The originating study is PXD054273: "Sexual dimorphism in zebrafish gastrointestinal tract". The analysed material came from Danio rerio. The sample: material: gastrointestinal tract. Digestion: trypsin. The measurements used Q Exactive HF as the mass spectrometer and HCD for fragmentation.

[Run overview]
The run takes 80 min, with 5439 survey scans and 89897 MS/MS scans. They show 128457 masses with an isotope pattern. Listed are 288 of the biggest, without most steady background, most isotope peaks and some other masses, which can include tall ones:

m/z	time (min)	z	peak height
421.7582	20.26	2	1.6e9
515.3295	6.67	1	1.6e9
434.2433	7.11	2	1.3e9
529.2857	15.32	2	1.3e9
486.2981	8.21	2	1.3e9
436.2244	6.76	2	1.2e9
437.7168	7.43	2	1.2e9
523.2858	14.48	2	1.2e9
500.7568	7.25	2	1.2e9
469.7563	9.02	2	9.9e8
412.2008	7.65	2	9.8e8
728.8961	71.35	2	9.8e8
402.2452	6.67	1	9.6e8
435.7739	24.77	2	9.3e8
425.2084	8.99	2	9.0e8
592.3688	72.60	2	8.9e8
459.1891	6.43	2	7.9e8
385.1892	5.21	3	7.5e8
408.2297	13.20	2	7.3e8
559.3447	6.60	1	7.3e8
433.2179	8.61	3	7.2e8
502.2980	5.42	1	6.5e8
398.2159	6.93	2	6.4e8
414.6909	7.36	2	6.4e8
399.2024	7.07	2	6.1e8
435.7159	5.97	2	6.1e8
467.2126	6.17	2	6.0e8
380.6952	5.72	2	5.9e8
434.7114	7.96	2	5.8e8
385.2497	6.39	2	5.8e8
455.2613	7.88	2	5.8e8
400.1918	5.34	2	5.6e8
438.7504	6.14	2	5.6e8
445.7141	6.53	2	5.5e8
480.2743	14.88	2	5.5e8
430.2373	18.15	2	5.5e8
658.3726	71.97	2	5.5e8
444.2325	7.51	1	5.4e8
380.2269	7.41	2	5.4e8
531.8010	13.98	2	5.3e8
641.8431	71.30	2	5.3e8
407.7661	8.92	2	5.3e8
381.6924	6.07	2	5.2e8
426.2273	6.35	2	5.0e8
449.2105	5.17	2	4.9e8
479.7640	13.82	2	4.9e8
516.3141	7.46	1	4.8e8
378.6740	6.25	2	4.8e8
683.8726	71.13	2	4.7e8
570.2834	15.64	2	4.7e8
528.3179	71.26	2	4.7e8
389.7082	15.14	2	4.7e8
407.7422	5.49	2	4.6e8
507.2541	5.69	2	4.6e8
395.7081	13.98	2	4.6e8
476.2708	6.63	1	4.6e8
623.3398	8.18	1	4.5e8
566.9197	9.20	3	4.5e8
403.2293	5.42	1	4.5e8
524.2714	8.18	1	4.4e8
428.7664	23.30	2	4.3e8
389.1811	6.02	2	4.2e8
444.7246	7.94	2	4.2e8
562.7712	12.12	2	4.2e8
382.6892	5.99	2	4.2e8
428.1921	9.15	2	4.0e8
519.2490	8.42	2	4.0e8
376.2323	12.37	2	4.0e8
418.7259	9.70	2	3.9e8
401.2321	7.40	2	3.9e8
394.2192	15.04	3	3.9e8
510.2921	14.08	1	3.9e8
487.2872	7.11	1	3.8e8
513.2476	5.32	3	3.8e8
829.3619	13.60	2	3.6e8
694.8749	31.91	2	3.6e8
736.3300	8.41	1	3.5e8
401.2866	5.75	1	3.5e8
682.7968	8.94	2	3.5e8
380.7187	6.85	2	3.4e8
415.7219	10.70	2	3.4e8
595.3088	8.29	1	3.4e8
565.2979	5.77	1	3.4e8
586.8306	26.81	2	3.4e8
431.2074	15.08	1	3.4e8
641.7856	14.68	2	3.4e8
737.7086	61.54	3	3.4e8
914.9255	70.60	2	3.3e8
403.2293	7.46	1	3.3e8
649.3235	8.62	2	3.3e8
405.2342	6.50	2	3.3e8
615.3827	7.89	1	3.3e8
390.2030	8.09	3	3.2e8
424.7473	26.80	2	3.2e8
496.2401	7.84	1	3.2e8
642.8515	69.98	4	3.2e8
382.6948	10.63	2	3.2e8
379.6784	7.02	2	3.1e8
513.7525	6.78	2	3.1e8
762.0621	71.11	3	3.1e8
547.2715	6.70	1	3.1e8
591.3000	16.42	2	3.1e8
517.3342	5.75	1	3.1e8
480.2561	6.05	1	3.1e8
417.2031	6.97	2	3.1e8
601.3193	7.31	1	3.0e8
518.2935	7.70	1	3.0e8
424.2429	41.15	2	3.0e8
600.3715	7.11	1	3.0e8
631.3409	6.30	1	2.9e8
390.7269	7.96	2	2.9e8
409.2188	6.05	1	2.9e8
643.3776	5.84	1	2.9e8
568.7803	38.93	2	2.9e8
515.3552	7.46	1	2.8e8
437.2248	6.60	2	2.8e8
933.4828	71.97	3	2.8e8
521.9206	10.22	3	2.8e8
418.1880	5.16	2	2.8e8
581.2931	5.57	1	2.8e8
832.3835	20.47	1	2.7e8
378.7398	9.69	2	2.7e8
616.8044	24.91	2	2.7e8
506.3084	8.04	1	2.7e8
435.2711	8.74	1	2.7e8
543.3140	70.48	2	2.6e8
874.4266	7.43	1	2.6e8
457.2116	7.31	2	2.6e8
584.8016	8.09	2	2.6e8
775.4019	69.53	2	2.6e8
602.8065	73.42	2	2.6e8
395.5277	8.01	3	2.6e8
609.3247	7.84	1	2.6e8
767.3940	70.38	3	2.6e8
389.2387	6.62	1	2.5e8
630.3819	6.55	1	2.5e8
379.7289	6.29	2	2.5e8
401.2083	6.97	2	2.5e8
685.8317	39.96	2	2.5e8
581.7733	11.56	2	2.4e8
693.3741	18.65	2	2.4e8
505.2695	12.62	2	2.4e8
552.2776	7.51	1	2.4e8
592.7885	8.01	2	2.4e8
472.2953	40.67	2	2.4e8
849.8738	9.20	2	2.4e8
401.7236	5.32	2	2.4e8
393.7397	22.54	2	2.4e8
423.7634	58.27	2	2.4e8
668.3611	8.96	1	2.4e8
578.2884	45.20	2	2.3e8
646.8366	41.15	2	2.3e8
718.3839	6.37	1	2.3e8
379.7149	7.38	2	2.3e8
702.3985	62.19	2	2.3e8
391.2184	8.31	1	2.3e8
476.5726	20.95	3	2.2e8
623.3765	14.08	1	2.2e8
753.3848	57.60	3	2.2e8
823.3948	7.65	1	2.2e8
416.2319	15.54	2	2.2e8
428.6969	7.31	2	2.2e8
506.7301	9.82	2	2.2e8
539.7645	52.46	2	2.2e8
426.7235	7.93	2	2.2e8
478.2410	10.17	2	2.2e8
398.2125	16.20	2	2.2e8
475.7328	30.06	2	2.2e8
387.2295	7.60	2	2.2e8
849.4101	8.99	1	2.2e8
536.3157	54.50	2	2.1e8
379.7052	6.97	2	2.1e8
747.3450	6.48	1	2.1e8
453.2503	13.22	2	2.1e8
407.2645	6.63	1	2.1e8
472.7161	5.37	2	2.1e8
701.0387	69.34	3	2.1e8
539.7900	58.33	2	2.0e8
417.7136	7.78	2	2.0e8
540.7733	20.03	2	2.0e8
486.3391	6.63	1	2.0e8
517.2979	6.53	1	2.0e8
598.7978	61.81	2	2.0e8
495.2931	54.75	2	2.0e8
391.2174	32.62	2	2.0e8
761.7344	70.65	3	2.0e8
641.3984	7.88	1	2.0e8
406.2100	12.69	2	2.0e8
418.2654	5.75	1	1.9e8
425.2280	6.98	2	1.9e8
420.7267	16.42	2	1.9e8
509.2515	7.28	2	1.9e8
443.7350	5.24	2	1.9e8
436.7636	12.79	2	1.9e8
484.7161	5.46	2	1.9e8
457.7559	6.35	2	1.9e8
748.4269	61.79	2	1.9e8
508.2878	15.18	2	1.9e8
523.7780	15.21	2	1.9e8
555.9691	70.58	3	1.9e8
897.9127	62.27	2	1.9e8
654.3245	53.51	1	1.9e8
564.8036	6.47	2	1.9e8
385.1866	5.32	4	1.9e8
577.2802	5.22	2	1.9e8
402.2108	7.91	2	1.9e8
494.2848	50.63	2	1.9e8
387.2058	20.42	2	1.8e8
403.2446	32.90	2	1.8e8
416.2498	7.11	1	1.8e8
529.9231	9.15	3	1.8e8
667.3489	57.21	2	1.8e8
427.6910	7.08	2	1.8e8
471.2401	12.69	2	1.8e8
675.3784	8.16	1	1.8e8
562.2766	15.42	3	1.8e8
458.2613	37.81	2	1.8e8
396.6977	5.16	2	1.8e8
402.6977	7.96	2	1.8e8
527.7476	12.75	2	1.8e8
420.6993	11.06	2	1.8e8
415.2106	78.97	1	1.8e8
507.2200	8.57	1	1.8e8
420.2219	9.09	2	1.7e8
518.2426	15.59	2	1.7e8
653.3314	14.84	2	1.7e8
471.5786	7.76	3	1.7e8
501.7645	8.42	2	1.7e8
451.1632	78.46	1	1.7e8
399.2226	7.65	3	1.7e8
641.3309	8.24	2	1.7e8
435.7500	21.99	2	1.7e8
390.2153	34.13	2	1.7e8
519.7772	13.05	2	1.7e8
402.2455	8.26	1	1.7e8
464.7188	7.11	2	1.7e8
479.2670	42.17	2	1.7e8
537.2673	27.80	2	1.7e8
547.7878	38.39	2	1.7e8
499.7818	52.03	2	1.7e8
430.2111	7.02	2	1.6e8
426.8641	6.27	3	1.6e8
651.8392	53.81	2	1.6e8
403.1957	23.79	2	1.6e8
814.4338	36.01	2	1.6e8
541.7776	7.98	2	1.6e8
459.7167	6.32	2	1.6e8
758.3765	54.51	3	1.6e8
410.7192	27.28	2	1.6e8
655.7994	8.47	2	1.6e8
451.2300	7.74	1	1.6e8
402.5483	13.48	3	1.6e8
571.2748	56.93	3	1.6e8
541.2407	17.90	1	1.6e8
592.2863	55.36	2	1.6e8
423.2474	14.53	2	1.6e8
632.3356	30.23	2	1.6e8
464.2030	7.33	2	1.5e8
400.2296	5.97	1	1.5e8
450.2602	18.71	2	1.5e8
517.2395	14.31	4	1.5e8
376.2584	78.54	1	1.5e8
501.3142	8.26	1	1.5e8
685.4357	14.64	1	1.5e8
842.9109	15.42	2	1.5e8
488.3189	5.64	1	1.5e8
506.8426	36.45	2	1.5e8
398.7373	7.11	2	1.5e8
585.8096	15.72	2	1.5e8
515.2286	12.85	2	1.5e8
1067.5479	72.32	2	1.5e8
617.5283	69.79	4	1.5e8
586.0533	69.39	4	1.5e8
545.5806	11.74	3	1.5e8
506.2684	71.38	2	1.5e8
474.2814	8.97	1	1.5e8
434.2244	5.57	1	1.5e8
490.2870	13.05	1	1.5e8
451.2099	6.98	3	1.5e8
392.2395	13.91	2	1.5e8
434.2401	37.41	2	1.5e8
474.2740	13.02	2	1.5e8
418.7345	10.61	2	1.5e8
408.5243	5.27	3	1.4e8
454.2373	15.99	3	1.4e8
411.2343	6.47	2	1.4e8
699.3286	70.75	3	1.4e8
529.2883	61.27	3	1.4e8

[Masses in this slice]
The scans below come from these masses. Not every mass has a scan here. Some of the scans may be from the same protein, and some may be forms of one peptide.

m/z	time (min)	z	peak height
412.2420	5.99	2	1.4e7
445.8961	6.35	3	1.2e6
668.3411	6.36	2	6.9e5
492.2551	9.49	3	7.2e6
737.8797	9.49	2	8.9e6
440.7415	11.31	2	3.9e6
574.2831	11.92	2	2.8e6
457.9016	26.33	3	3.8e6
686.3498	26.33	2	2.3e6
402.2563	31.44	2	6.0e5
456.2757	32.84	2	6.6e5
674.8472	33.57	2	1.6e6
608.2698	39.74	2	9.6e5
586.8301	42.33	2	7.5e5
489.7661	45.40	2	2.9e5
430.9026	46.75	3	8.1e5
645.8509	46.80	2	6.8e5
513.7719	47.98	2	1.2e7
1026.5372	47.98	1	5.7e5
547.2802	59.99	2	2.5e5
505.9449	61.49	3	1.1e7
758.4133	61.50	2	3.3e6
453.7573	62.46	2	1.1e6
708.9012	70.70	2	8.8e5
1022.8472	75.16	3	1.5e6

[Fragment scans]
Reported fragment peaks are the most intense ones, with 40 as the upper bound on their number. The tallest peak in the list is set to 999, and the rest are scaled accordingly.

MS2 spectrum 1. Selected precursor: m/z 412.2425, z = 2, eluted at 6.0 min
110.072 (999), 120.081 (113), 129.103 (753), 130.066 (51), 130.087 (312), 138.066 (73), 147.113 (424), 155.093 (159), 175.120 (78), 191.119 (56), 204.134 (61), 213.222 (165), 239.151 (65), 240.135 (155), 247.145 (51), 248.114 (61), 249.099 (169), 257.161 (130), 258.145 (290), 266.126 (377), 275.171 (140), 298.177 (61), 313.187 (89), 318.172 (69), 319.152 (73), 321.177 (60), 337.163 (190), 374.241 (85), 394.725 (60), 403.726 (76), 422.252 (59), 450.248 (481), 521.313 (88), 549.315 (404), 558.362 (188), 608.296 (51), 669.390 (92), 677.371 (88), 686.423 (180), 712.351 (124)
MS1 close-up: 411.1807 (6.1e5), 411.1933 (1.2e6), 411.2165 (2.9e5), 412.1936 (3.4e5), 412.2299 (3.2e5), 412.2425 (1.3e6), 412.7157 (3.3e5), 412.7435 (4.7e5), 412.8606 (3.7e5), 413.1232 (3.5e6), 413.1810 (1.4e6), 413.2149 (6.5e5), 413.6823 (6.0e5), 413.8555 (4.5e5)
Candidates, best first: {"HQALVQK": "confident"}
From: Large ribosomal subunit protein bL21m (mrpl21, Q05AN2)
Assigned peaks:
  110.072 H immonium
  129.103 y1-H2O+
  130.087 y1-NH3+
  147.113 y1+
  248.114 b2-H2O+
  249.099 b2-NH3+
  257.161 y2-H2O+
  258.145 y2-NH3+
  266.126 b2+
  275.171 y2+
  313.187 int(QAL)
  319.152 b3-H2O+
  337.163 b3+
  374.241 y3+
  403.726 precursor-NH3++
  422.252 a4+
  450.248 b4+
  549.315 b5+
  558.362 y5+
  669.390 y6-NH3+
  677.371 b6+
  686.423 y6+

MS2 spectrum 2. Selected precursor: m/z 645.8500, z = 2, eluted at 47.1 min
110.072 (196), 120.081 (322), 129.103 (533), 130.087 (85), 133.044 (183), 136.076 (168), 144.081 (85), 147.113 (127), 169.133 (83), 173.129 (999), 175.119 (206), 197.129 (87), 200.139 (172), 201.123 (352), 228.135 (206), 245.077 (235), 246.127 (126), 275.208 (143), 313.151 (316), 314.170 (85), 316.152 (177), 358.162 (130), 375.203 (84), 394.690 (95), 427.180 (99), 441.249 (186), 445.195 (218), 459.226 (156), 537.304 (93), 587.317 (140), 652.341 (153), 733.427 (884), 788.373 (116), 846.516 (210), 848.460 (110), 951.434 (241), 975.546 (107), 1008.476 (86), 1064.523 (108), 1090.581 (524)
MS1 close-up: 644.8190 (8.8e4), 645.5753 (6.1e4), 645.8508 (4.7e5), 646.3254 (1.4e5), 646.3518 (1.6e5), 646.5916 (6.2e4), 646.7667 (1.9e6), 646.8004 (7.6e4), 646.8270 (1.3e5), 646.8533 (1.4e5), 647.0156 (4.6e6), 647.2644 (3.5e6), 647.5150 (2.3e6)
Candidates, best first: {"SIDELPVFDKK": "confident"}
From: Myxovirus (Influenza virus) resistance G isoform X1 (mxg, A0A8M3APM4)
Assigned peaks:
  120.081 F immonium
  129.103 y1-H2O+
  130.087 y1-NH3+
  147.113 y1+
  169.133 int(PV-CO)
  173.129 a2+
  197.129 int(PV)
  201.123 b2+
  245.077 int(DE)
  275.208 y2+
  316.152 b3+
  358.162 int(IDE)
  427.180 b4-H2O+
  445.195 b4+
  459.226 int(PVFD)
  537.304 y4+
  587.317 int(PVFDK)
  733.427 y6+
  846.516 y7+
  975.546 y8+
  1090.581 y9+

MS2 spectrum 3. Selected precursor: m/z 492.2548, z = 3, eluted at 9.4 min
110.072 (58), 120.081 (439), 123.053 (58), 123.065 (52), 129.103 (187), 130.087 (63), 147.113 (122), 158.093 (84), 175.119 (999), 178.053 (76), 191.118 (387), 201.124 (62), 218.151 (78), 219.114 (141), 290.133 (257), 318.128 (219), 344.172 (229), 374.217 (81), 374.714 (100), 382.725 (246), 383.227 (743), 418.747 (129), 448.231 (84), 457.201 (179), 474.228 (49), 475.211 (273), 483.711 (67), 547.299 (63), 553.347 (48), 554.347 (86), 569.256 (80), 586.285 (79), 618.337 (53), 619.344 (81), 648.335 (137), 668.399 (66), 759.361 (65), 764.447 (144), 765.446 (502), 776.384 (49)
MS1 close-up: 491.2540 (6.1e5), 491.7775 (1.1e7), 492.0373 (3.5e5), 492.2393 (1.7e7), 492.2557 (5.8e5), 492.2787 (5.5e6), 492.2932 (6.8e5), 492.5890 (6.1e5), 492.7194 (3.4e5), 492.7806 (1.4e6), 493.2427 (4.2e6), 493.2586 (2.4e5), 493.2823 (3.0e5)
Candidates, best first: {"DKIDNIQSSQQAK": "probable"}
From: Myxovirus (Influenza virus) resistance G isoform X1 (mxg, A0A8M3APM4)
Assigned peaks:
  129.103 y1-H2O+
  130.087 y1-NH3+
  147.113 y1+
  201.124 y2-NH3+
  218.151 y2+
  569.256 b5-NH3+
  586.285 b5+
  648.335 y6+
  759.361 y7-NH3+

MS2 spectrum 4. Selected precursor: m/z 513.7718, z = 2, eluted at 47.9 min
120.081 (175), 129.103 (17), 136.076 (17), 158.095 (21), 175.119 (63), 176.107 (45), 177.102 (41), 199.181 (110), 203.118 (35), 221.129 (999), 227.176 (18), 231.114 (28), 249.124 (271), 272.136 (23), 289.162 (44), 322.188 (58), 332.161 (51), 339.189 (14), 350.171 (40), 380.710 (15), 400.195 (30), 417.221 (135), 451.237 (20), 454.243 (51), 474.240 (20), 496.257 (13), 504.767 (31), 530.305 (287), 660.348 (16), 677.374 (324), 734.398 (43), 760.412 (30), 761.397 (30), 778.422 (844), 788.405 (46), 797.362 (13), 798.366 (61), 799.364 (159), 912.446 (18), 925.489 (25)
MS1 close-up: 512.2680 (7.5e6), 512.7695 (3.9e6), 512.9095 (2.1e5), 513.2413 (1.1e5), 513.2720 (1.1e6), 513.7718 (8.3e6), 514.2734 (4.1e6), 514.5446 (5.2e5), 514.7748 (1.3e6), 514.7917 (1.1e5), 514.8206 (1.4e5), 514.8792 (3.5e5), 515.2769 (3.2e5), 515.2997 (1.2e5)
Candidates, best first: {"TFTFLQNR": "confident"}
From: UDP-glucuronosyltransferase (ugt5d1, D3XDB0)
Assigned peaks:
  120.081 F immonium
  158.095 y1-NH3+
  175.119 y1+
  221.129 a2+
  231.114 b2-H2O+
  249.124 b2+
  272.136 y2-NH3+
  289.162 y2+
  332.161 b3-H2O+
  339.189 y5++
  350.171 b3+
  380.710 y6-H2O++
  400.195 y3-NH3+
  417.221 y3+
  454.243 y7-H2O++
  504.767 precursor-H2O++
  530.305 y4+
  660.348 y5-NH3+
  677.374 y5+
  760.412 y6-H2O+
  761.397 y6-NH3+
  778.422 y6+
  925.489 y7+

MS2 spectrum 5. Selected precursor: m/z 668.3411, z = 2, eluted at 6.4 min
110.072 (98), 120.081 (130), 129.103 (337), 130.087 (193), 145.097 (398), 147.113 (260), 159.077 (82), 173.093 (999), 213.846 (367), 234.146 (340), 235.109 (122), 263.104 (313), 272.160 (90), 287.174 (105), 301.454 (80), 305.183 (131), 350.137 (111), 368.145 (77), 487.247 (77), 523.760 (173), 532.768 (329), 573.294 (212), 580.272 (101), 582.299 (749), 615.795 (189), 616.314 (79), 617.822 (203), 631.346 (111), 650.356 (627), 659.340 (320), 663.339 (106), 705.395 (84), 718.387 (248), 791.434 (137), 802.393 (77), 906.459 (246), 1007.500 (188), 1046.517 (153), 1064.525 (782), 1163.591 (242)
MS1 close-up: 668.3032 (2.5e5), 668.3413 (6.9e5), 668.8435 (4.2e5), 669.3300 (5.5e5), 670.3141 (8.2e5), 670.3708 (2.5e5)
Candidates, best first: {"TAVGTDKEQTASK": "confident"}
From: Rho guanine nucleotide exchange factor 5 isoform X1 (arhgef15b, A0A8M3BE83)
Assigned peaks:
  129.103 y1-H2O+
  130.087 y1-NH3+
  145.097 a2+
  147.113 y1+
  159.077 int(GT)
  173.093 b2+
  234.146 y2+
  272.160 b3+
  287.174 y3-H2O+
  305.183 y3+
  523.760 y10-H2O++
  532.768 y10++
  573.294 y11-H2O++
  582.299 y11++
  617.822 y12++
  659.340 precursor-H2O++
  663.339 y6+
  791.434 y7+
  802.393 b8+
  906.459 y8+
  1007.500 y9+
  1046.517 y10-H2O+
  1064.525 y10+
  1163.591 y11+

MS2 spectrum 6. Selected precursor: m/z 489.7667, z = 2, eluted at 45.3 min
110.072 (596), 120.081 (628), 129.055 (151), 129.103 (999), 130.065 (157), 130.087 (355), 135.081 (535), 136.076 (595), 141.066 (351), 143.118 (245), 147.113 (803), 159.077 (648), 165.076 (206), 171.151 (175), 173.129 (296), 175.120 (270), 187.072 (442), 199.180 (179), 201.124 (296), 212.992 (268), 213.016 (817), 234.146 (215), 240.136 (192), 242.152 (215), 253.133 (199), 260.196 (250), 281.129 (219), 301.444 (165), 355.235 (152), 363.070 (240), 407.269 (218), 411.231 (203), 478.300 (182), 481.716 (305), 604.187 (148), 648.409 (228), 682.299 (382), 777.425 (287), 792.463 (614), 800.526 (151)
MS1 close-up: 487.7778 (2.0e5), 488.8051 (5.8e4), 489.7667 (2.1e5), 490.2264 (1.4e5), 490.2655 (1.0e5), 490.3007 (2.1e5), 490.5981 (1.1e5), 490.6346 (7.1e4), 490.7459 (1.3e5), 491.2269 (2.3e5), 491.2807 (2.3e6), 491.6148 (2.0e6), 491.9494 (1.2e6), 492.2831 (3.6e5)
Candidates, best first: {"GEGSGLAFLK": "probable"}
From: UDP-glucuronosyltransferase (ugt5d1, D3XDB0)
Assigned peaks:
  120.081 F immonium
  129.103 y1-H2O+
  130.087 y1-NH3+
  147.113 y1+
  159.077 a2+
  187.072 b2+
  242.152 int(GLA)
  260.196 y2+
  407.269 y3+
  478.300 y4+
  648.409 y6+
  792.463 y8+

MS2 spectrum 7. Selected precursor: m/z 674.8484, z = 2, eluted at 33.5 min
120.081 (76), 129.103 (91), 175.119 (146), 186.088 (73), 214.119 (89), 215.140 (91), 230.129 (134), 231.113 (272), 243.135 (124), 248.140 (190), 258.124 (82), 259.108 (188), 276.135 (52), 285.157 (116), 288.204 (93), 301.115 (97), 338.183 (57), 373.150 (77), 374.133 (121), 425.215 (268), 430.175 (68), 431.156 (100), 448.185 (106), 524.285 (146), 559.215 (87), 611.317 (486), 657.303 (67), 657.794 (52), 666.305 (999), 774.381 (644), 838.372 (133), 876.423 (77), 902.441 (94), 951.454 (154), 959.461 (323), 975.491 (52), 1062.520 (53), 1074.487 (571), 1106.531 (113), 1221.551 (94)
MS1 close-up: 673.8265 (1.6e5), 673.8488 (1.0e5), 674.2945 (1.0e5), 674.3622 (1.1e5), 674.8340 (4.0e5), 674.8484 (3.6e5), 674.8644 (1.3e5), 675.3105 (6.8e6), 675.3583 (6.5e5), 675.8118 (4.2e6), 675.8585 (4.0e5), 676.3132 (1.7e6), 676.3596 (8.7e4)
Candidates, best first: {"VNALIEEGQYGR": "probable"}
From: Large ribosomal subunit protein bL21m (mrpl21, Q05AN2)
Assigned peaks:
  175.119 y1+
  214.119 b2+
  285.157 b3+
  838.372 y7+
  951.454 y8+
Apparently also in the isolation window: QFDGQYSVSYR, 2+, precursor 675.31. Ions: b2+ 276.135, y2+ 338.183, y3+ 425.215, b4+ 448.185, y4+ 524.285, y5+ 611.317, y6+ 774.381, y7+ 902.441, y8+ 959.461, y9+ 1074.487, y10+ 1221.551

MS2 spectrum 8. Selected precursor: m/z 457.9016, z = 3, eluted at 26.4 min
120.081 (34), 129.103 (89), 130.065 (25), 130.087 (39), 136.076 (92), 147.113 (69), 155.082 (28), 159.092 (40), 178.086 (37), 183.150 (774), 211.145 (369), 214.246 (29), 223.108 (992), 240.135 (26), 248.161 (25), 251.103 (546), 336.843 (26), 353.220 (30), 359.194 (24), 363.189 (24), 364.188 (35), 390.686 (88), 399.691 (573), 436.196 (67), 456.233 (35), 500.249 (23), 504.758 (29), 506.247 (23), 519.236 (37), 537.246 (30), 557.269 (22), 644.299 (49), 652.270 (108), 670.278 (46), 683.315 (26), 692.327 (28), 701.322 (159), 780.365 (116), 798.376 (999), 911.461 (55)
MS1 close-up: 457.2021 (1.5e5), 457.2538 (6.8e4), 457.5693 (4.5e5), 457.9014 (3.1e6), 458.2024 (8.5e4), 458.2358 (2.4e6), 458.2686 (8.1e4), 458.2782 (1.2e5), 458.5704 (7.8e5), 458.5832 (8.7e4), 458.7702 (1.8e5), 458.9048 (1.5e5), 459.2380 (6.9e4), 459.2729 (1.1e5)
Candidates, best first: {"SYIPLPGSGHTDK": "confident"}
From: UDP-glucuronosyltransferase (ugt5d1, D3XDB0)
Assigned peaks:
  129.103 y1-H2O+
  130.087 y1-NH3+
  136.076 Y immonium
  147.113 y1+
  155.082 int(PG)
  183.150 int(IP-CO)
  211.145 int(IP)
  223.108 a2+
  251.103 b2+
  336.843 y10+++
  363.189 y3+
  364.188 b3+
  390.686 y8-H2O++
  399.691 y8++
  436.196 int(PGSGH)
  456.233 y9++
  500.249 y4+
  504.758 y10++
  537.246 int(PGSGHT)
  557.269 y5+
  644.299 y6+
  683.315 y7-H2O+
  701.322 y7+
  780.365 y8-H2O+
  798.376 y8+
  911.461 y9+

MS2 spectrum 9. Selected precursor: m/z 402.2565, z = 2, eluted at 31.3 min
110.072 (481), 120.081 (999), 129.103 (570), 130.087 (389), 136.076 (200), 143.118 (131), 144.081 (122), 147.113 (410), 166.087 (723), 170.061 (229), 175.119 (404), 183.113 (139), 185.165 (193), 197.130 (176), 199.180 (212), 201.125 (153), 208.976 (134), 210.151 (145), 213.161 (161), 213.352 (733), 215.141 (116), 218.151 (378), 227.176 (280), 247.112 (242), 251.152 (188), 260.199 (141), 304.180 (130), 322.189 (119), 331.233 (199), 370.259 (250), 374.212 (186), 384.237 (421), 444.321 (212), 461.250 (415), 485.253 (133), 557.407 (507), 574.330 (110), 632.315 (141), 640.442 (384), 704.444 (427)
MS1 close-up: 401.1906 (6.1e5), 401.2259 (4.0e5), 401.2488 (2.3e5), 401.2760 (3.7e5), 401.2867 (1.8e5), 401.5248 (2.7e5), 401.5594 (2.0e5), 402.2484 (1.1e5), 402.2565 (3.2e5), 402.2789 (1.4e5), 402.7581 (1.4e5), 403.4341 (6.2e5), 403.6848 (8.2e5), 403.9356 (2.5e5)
Candidates, best first: {"VM(+15.99)LLLAK": "confident"}
From: Serine hydrolase-like protein (serhl, A2BGU9)
Assigned peaks:
  129.103 y1-H2O+
  130.087 y1-NH3+
  147.113 y1+
  183.113 b2-CH4SO+
  201.125 y2-NH3+
  218.151 y2+
  247.112 b2+
  331.233 y3+
  370.259 precursor-CH4SO++
  374.212 int(M(+15.99)LL)
  444.321 y4+
  557.407 y5+
  640.442 y6-CH4SO+
  704.444 y6+
Apparently also in the isolation window: HLAYFIGTQR, 3+, precursor 402.55. Ions: y1+ 175.119, b2+ 251.152, b3+ 322.189, y4+ 461.250, b4+ 485.253, y5+ 574.330

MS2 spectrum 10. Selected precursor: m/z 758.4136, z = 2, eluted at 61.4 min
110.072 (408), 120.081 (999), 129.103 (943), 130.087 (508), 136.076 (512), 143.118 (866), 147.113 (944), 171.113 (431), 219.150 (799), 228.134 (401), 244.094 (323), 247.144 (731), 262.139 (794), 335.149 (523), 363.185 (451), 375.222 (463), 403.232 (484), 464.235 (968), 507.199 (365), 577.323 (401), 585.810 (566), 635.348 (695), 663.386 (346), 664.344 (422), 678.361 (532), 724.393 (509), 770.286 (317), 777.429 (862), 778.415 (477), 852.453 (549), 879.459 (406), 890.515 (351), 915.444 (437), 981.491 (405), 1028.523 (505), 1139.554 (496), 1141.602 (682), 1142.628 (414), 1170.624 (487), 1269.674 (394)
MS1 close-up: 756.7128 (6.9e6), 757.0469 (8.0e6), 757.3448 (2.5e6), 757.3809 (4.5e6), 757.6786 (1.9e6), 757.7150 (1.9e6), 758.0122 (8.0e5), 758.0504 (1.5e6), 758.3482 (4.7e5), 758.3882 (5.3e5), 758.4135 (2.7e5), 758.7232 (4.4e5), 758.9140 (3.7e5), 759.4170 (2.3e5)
Candidates, best first: {"FVVGPHYDILIDK": "confident"}
From: UDP-glucuronosyltransferase (ugt5d1, D3XDB0)
Assigned peaks:
  110.072 H immonium
  120.081 F immonium
  129.103 y1-H2O+
  130.087 y1-NH3+
  136.076 Y immonium
  147.113 y1+
  219.150 a2+
  247.144 b2+
  262.139 y2+
  375.222 y3+
  403.232 b4+
  585.810 y10++
  635.348 y11++
  915.444 b8+
  1028.523 b9+
  1141.602 b10+
  1170.624 y10+
  1269.674 y11+

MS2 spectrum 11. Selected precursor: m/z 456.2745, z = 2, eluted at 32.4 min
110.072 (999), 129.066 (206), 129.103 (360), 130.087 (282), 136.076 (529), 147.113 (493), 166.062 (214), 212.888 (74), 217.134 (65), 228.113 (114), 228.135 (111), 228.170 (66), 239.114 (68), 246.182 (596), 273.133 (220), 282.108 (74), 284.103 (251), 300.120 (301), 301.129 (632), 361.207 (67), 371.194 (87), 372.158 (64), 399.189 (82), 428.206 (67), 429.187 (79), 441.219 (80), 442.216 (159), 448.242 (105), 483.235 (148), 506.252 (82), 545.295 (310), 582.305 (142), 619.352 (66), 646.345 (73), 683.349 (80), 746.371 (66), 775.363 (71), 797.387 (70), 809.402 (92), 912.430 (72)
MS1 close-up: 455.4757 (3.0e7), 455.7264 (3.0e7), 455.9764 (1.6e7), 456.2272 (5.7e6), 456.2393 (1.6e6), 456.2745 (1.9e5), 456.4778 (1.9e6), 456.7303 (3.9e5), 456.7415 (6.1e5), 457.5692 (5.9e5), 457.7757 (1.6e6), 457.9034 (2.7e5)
Candidates, best first: no peptide assigned
Some peaks fit a peptide that may have been co-isolated: GAYHPFTHVYTPSDVK, 4+, precursor 455.48. Ions: b2+ 129.066, y1+ 147.113, y2+ 246.182, y3+ 361.207, b4+ 429.187, y4+ 448.242, y5+ 545.295, y6+ 646.345, y7+ 809.402

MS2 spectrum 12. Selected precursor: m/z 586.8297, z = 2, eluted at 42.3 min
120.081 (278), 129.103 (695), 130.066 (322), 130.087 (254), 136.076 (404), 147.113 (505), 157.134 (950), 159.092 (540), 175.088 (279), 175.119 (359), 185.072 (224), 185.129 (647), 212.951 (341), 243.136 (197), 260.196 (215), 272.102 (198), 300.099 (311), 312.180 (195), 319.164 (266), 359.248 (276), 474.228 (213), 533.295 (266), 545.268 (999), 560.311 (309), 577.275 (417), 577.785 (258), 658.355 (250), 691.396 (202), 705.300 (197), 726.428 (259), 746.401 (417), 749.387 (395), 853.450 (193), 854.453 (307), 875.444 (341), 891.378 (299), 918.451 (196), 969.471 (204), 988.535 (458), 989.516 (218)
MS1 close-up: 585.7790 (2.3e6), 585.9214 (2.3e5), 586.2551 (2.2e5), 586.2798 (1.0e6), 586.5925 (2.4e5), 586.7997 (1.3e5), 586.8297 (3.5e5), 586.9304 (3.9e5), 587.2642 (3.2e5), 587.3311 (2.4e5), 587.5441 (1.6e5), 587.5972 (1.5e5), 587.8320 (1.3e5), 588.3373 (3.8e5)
Candidates, best first: {"AILENVTLN(+0.98)GK": "probable"}
From: N-acylglucosamine 2-epimerase (renbp, B0S6K7)
Assigned peaks:
  129.103 y1-H2O+
  130.087 y1-NH3+
  147.113 y1+
  157.134 a2+
  185.129 b2+
  319.164 y3+
  533.295 y5+
  746.401 y7+
  875.444 y8+
  988.535 y9+

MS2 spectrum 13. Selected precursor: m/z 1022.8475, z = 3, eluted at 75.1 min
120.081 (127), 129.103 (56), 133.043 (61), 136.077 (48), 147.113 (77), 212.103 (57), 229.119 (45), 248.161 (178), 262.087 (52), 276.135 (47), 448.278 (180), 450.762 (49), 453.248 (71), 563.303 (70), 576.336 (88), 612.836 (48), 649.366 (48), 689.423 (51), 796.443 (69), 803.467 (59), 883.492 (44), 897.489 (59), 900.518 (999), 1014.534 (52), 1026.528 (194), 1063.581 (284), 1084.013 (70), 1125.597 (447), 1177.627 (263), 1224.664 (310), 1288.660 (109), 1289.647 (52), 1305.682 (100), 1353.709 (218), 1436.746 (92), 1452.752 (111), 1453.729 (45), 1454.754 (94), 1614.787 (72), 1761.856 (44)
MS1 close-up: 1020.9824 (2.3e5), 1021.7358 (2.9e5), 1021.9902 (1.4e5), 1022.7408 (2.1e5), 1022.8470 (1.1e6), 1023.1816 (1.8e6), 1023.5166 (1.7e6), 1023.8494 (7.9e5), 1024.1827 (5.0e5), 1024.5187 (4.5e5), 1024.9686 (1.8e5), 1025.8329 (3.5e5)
Candidates, best first: {"GIILDHFTEVVETC(+57.02)FQNYPNLQSITK": "confident"}
From: Myxovirus (Influenza virus) resistance G isoform X1 (mxg, A0A8M3APM4)
Assigned peaks:
  120.081 F immonium
  129.103 y1-H2O+
  133.043 C(cam) immonium
  136.077 Y immonium
  147.113 y1+
  212.103 int(PN)
  229.119 int(LD)
  248.161 y2+
  262.087 int(TC(+57.02))
  276.135 int(FQ)
  448.278 y4+
  450.762 y8++
  453.248 int(PNLQ)
  563.303 b10++
  576.336 y5+
  612.836 b11++
  649.366 b6+
  689.423 y6+
  796.443 b7+
  803.467 y7+
  883.492 y8-NH3+
  897.489 b8+
  900.518 y8+
  1026.528 b9+
  1063.581 y9+
  1084.013 b18++
  1125.597 b10+
  1177.627 y10+
  1224.664 b11+
  1288.660 y11-NH3+
  1305.682 y11+
  1353.709 b12+
  1436.746 b13-H2O+
  1452.752 y12+
  1454.754 b13+
  1614.787 b14+
  1761.856 b15+

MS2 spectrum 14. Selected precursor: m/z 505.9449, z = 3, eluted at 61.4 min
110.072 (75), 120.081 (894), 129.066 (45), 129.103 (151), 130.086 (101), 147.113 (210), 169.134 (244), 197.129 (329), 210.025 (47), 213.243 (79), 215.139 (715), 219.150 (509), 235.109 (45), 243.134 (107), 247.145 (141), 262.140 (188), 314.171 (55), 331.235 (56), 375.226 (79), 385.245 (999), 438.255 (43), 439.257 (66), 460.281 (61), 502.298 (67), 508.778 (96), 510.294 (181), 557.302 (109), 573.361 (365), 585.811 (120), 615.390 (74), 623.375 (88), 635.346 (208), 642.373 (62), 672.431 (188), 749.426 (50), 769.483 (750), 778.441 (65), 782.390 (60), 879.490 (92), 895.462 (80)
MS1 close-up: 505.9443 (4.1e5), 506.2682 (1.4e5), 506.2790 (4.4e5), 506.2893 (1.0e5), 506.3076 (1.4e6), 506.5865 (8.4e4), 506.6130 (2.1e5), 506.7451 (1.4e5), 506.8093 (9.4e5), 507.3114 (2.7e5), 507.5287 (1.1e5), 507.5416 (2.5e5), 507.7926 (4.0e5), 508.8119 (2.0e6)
The same neutral mass as scan 10, in a different charge state and at about the same time. Recurring here: that scan's b2+, y1+, y2+, y3+, y10++ and y11++.
Candidates, best first: {"FVVGPHYDILIDK": "confident"}
From: UDP-glucuronosyltransferase (ugt5d1, D3XDB0)
Assigned peaks:
  110.072 H immonium
  120.081 F immonium
  129.103 y1-H2O+
  130.086 y1-NH3+
  147.113 y1+
  219.150 a2+
  247.145 b2+
  262.140 y2+
  375.226 y3+
  508.778 y8++
  557.302 y9++
  585.811 y10++
  635.346 y11++
  782.390 b7-H2O+
  879.490 y7+
Apparently also in the isolation window: EIPVLEAIK, 2+, precursor 506.31. Ions: b2+ 243.134, y3+ 331.235, b4+ 439.257, y4+ 460.281, y5+ 573.361, y6+ 672.431, y7+ 769.483

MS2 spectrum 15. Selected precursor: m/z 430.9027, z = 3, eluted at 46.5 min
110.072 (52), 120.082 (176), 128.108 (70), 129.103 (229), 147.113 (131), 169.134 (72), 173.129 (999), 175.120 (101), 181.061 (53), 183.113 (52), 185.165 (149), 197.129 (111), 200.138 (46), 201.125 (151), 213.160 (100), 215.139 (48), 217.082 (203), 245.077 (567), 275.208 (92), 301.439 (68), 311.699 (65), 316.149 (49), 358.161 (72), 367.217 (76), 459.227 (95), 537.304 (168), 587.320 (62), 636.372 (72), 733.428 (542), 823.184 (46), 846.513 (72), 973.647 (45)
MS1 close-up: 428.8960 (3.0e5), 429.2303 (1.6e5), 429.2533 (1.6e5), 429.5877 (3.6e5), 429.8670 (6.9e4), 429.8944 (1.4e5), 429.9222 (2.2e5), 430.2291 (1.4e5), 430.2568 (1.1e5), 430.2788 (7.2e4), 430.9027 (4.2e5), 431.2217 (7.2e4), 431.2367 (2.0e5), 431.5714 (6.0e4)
The same neutral mass as scan 2, at another charge. The peaks in common include scan 2's b2+, b3+, y1+, y2+, y4+, y6+ and y7+.
Candidates, best first: {"SIDELPVFDKK": "confident"}
From: Myxovirus (Influenza virus) resistance G isoform X1 (mxg, A0A8M3APM4)
Assigned peaks:
  120.082 F immonium
  129.103 y1-H2O+
  147.113 y1+
  169.134 int(PV-CO)
  173.129 a2+
  183.113 b2-H2O+
  197.129 int(PV)
  201.125 b2+
  217.082 int(DE-CO)
  245.077 int(DE)
  275.208 y2+
  316.149 b3+
  358.161 int(IDE)
  367.217 y6++
  459.227 int(PVFD)
  537.304 y4+
  587.320 int(PVFDK)
  636.372 y5+
  733.428 y6+
  846.513 y7+

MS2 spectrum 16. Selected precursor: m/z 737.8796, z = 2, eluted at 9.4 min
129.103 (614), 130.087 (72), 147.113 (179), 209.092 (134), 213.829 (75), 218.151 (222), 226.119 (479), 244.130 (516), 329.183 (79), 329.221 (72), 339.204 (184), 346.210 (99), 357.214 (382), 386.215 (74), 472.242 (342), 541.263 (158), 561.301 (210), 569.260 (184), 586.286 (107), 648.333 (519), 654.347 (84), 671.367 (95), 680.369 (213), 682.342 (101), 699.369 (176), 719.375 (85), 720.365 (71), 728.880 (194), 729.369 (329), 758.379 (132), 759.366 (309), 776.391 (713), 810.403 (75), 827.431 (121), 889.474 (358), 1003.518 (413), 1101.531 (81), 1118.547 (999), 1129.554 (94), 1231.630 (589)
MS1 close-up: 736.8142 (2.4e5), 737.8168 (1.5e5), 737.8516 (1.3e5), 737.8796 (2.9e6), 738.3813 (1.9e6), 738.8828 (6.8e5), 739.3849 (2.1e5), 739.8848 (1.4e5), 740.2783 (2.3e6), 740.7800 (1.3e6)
Same neutral mass as scan 3, in a different charge state and at about the same time. Recurring here: that scan's b5+, y1+, y2+ and y6+.
Candidates, best first: {"DKIDNIQSSQQAK": "confident"}
From: Myxovirus (Influenza virus) resistance G isoform X1 (mxg, A0A8M3APM4)
Assigned peaks:
  129.103 y1-H2O+
  130.087 y1-NH3+
  147.113 y1+
  218.151 y2+
  226.119 b2-H2O+
  244.130 b2+
  329.183 y3-NH3+
  329.221 a3+
  339.204 b3-H2O+
  346.210 y3+
  357.214 b3+
  472.242 b4+
  561.301 y5+
  569.260 b5-NH3+
  586.286 b5+
  648.333 y6+
  671.367 y12-H2O++
  680.369 y12++
  682.342 b6-NH3+
  699.369 b6+
  728.880 precursor-H2O++
  729.369 precursor-NH3++
  758.379 y7-H2O+
  759.366 y7-NH3+
  776.391 y7+
  810.403 b7-NH3+
  827.431 b7+
  889.474 y8+
  1003.518 y9+
  1118.547 y10+
  1129.554 b10+
  1231.630 y11+

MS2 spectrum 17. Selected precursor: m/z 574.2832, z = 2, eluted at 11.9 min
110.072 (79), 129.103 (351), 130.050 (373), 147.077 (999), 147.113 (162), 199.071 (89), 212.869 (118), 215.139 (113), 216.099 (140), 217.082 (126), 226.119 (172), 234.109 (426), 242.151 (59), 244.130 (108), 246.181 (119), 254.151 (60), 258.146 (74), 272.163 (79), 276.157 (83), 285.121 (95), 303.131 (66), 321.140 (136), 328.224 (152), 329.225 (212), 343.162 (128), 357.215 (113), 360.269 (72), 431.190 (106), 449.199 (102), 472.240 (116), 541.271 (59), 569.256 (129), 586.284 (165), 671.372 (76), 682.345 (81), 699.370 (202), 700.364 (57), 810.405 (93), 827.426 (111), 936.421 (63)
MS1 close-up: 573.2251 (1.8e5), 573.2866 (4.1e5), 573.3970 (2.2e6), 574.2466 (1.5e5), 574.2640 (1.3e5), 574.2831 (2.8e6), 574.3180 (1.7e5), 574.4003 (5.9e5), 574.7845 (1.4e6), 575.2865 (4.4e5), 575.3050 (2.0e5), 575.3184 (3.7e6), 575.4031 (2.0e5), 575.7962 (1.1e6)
Against scan 16, this peptide measures about 327.19 Da lighter. Shared peaks include that scan's b2+, b3+, b4+, b5+, b6+ and b7+. Moved by the same mass: scan 16's y5+ to 234.109 (y2+ here), y6+ to 321.140 (y3+ here), y7+ to 449.199 (y4+ here).
Candidates, best first: {"DKIDNIQSSQ": "confident"}
From: Myxovirus (Influenza virus) resistance G isoform X1 (mxg, A0A8M3APM4)
Assigned peaks:
  130.050 y1-NH3+
  147.077 y1+
  216.099 y2-H2O+
  217.082 y2-NH3+
  226.119 b2-H2O+
  234.109 y2+
  242.151 int(IQ)
  244.130 b2+
  303.131 y3-H2O+
  321.140 y3+
  343.162 int(IDN)
  357.215 b3+
  431.190 y4-H2O+
  449.199 y4+
  472.240 b4+
  569.256 b5-NH3+
  586.284 b5+
  671.372 a6+
  682.345 b6-NH3+
  699.370 b6+
  810.405 b7-NH3+
  827.426 b7+

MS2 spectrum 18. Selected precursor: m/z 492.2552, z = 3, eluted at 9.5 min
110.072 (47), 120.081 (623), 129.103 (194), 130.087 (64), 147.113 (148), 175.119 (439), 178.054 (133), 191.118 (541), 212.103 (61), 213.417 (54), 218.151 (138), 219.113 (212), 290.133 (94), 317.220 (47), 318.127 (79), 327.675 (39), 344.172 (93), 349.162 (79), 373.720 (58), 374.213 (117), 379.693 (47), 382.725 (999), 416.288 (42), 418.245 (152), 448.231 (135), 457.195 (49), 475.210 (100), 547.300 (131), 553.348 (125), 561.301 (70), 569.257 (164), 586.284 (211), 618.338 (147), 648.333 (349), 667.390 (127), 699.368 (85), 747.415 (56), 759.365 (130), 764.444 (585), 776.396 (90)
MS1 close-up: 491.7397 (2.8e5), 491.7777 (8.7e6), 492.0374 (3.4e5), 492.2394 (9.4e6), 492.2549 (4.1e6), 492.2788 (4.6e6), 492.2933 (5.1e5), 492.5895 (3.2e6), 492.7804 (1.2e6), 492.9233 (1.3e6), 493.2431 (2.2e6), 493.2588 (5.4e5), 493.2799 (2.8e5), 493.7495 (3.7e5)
The same neutral mass as scan 16, in a different charge state and at about the same time. The peaks in common include scan 16's b5+, b6+, y1+, y2+, y5+, y6+ and y7+.
Candidates, best first: {"DKIDNIQSSQQAK": "confident"}
From: Myxovirus (Influenza virus) resistance G isoform X1 (mxg, A0A8M3APM4)
Assigned peaks:
  129.103 y1-H2O+
  130.087 y1-NH3+
  147.113 y1+
  218.151 y2+
  379.693 y7-H2O++
  561.301 y5+
  569.257 b5-NH3+
  586.284 b5+
  648.333 y6+
  699.368 b6+
  759.365 y7-NH3+
  776.396 y7+

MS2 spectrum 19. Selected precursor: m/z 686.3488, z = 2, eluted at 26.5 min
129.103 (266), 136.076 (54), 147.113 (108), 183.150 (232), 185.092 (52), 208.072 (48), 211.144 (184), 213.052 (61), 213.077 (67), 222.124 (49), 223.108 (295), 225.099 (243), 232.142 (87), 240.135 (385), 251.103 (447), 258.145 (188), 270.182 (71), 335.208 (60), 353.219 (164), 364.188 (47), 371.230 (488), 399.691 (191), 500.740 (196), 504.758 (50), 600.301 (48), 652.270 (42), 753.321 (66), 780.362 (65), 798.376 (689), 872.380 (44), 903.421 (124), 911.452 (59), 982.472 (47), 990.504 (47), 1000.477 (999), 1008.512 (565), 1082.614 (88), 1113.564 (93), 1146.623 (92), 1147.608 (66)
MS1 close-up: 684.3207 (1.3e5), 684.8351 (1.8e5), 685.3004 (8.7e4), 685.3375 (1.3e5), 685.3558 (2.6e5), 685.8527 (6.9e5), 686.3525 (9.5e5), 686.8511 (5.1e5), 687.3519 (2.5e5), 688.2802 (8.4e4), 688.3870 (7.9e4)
The same neutral mass as scan 8, in a different charge state and at about the same time. The peaks in common include that scan's b2+, b3+, y1+, y8+, y8++, y9+ and y10++.
Candidates, best first: {"SYIPLPGSGHTDK": "probable"}
From: UDP-glucuronosyltransferase (ugt5d1, D3XDB0)
Assigned peaks:
  129.103 y1-H2O+
  136.076 Y immonium
  147.113 y1+
  223.108 a2+
  251.103 b2+
  364.188 b3+
  399.691 y8++
  504.758 y10++
  780.362 y8-H2O+
  798.376 y8+
  911.452 y9+
  990.504 y10-H2O+
  1008.512 y10+

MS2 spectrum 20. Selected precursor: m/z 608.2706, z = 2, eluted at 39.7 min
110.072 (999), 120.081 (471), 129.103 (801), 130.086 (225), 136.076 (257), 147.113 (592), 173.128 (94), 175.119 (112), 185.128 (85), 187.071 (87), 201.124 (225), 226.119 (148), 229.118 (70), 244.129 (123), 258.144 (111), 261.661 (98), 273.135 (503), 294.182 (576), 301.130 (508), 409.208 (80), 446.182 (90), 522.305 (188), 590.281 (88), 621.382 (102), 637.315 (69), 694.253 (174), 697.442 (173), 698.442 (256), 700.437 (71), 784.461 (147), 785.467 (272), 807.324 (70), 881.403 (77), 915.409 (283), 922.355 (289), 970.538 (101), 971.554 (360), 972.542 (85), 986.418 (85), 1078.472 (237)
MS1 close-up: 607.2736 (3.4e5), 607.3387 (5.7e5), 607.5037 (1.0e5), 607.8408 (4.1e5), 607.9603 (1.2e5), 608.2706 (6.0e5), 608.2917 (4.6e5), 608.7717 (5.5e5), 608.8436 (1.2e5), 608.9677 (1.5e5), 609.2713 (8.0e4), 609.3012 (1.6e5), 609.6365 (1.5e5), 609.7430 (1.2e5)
Candidates, best first: {"HYYDDLDFK": "confident"}
From: Tetraspanin-15 (zgc:110329, Q568F4)
Assigned peaks:
  110.072 H immonium
  120.081 F immonium
  129.103 y1-H2O+
  130.086 y1-NH3+
  136.076 Y immonium
  147.113 y1+
  201.124 int(DL-CO)
  229.118 int(DL)
  273.135 a2+
  294.182 y2+
  301.130 b2+
  409.208 y3+
  446.182 b3-H2O+
  637.315 y5+
  694.253 b5+
  807.324 b6+
  915.409 y7+
  922.355 b7+
  1078.472 y8+

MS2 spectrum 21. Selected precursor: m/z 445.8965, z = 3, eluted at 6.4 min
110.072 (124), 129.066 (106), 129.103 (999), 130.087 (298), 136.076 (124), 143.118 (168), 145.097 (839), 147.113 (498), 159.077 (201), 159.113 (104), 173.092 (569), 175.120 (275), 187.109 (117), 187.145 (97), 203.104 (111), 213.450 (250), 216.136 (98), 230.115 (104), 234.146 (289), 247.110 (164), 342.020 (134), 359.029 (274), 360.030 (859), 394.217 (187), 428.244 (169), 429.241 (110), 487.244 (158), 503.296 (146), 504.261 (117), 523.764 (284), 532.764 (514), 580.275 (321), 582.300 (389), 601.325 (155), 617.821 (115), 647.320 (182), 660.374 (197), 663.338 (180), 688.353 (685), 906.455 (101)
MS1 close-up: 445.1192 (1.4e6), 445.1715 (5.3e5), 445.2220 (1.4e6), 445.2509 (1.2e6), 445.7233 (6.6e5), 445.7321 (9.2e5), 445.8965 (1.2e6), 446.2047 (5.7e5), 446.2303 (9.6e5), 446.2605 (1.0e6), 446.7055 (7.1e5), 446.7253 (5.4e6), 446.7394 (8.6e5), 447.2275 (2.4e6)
The same neutral mass as scan 5, at another charge and at about the same time. Recurring here: scan 5's b2+, y1+, y2+, y6+, y8+, y10++, y11++ and y12++.
Candidates, best first: {"TAVGTDKEQTASK": "confident"}
From: Rho guanine nucleotide exchange factor 5 isoform X1 (arhgef15b, A0A8M3BE83)
Assigned peaks:
  129.103 y1-H2O+
  130.087 y1-NH3+
  145.097 a2+
  147.113 y1+
  173.092 b2+
  216.136 y2-H2O+
  234.146 y2+
  504.261 y9++
  523.764 y10-H2O++
  532.764 y10++
  582.300 y11++
  617.821 y12++
  663.338 y6+
  906.455 y8+

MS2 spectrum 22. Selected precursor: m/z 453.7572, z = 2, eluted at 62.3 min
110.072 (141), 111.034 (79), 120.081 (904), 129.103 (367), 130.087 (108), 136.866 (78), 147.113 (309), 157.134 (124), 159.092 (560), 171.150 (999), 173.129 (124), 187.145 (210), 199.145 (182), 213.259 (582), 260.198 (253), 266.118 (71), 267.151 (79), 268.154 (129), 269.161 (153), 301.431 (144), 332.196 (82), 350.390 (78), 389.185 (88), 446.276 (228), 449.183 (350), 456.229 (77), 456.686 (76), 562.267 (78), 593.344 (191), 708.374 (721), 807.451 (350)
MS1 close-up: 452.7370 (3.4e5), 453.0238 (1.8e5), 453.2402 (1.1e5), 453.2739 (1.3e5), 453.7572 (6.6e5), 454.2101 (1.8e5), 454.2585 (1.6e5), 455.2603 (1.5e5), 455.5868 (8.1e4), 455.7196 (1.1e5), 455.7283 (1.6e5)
Candidates, best first: {"VVDFWLK": "confident"}
From: N-acylglucosamine 2-epimerase (renbp, B0S6K7)
Assigned peaks:
  120.081 F immonium
  129.103 y1-H2O+
  130.087 y1-NH3+
  147.113 y1+
  159.092 W immonium
  171.150 a2+
  199.145 b2+
  260.198 y2+
  446.276 y3+
  449.183 int(DFW)
  562.267 int(DFWL)
  593.344 y4+
  708.374 y5+
  807.451 y6+

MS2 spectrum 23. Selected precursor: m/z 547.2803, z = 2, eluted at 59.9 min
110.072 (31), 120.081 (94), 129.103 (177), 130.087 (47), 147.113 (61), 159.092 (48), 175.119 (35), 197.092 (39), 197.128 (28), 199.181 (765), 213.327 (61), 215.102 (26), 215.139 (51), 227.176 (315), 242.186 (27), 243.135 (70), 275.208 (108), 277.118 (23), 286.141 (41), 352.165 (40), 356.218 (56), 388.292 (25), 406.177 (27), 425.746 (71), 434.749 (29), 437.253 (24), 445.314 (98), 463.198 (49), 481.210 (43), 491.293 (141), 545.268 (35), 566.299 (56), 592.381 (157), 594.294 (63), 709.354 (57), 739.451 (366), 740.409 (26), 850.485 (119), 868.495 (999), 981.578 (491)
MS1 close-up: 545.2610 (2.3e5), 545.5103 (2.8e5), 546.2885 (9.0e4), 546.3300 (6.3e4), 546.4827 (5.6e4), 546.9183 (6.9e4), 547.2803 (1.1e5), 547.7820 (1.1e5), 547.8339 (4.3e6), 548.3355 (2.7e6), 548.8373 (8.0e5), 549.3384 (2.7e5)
Candidates, best first: {"(+42.01)-TAAVLEEYR": "probable"}
From: N-acylglucosamine 2-epimerase (renbp, B0S6K7)
Assigned peaks:
  175.119 y1+
  197.092 b2-H2O+
  215.102 b2+
  286.141 b3+
  709.354 y5+

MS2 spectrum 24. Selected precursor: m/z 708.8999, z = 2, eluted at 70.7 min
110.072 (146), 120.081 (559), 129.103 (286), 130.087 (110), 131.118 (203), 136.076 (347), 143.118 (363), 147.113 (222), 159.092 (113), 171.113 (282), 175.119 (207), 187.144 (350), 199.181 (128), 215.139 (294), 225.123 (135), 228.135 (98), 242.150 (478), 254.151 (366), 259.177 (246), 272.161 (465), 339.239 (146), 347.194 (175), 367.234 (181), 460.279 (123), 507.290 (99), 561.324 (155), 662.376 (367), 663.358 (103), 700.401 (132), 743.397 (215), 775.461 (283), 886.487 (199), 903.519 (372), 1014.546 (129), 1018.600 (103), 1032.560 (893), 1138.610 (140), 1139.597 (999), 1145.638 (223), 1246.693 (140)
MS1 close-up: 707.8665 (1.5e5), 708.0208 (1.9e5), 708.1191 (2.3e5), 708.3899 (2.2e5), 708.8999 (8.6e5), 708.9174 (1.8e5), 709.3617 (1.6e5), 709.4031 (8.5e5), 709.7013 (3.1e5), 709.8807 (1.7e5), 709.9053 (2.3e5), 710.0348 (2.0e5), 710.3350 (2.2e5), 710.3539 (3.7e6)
Candidates, best first: {"GLTIEQLTTLAEK": "confident"}
From: Signal transducer and activator of transcription (stat3, A0A8M2BB24)
Assigned peaks:
  129.103 y1-H2O+
  130.087 y1-NH3+
  143.118 a2+
  147.113 y1+
  171.113 b2+
  187.144 int(LT-CO)
  215.139 int(LT)
  242.150 int(QL)
  254.151 b3-H2O+
  272.161 b3+
  347.194 y3+
  367.234 b4-H2O+
  460.279 y4+
  561.324 y5+
  662.376 y6+
  775.461 y7+
  886.487 y8-NH3+
  903.519 y8+
  1014.546 y9-H2O+
  1032.560 y9+
  1145.638 y10+
  1246.693 y11+

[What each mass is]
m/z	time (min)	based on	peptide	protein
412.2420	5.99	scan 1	HQALVQK	mrpl21
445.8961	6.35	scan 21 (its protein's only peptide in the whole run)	TAVGTDKEQTASK	arhgef15b (rests on one peptide)
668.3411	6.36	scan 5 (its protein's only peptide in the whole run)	TAVGTDKEQTASK	arhgef15b (rests on one peptide)
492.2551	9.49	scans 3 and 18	DKIDNIQSSQQAK	mxg
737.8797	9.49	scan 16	DKIDNIQSSQQAK	mxg
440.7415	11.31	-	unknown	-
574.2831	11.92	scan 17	DKIDNIQSSQ	mxg
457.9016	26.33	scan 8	SYIPLPGSGHTDK	ugt5d1
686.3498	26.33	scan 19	SYIPLPGSGHTDK	ugt5d1
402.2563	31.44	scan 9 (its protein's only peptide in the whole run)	VM(+15.99)LLLAK	serhl (rests on one peptide)
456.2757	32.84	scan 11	unknown	-
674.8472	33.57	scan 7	VNALIEEGQYGR	mrpl21
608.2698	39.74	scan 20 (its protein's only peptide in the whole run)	HYYDDLDFK	Tetraspanin-15 (Q568F4) (rests on one peptide)
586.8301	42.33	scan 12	AILENVTLN(+0.98)GK	renbp
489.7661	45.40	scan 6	GEGSGLAFLK	ugt5d1
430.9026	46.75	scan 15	SIDELPVFDKK	mxg
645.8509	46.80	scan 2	SIDELPVFDKK	mxg
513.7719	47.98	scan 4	TFTFLQNR	ugt5d1
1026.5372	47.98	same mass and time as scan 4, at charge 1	TFTFLQNR	ugt5d1
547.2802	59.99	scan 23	(+42.01)-TAAVLEEYR	renbp
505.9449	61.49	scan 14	FVVGPHYDILIDK	ugt5d1
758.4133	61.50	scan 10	FVVGPHYDILIDK	ugt5d1
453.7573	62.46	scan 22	VVDFWLK	renbp
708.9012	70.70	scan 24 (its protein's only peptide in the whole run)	GLTIEQLTTLAEK	stat3 (rests on one peptide)
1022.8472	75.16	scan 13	GIILDHFTEVVETC(+57.02)FQNYPNLQSITK	mxg

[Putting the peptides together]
- Scans 1 and 7: 2 peptides of Large ribosomal subunit protein bL21m (mrpl21, Q05AN2). These scans cover residues 79-97 of its 208 residues.
- Scans 2, 3, 13, 15, 16, 17 and 18: 4 peptides of Myxovirus (Influenza virus) resistance G isoform X1 (mxg, A0A8M3APM4). These scans cover residues 471-509 and 545-555 of its 645 residues.
- Scans 4, 6, 8, 10, 14 and 19: 4 peptides of UDP-glucuronosyltransferase (ugt5d1, D3XDB0). These scans cover residues 104-113, 196-208 and 222-242 of its 532 residues.
- Scans 12, 22 and 23: 3 peptides of N-acylglucosamine 2-epimerase (renbp, B0S6K7). These scans cover residues 2-10, 20-26 and 224-234 of its 403 residues.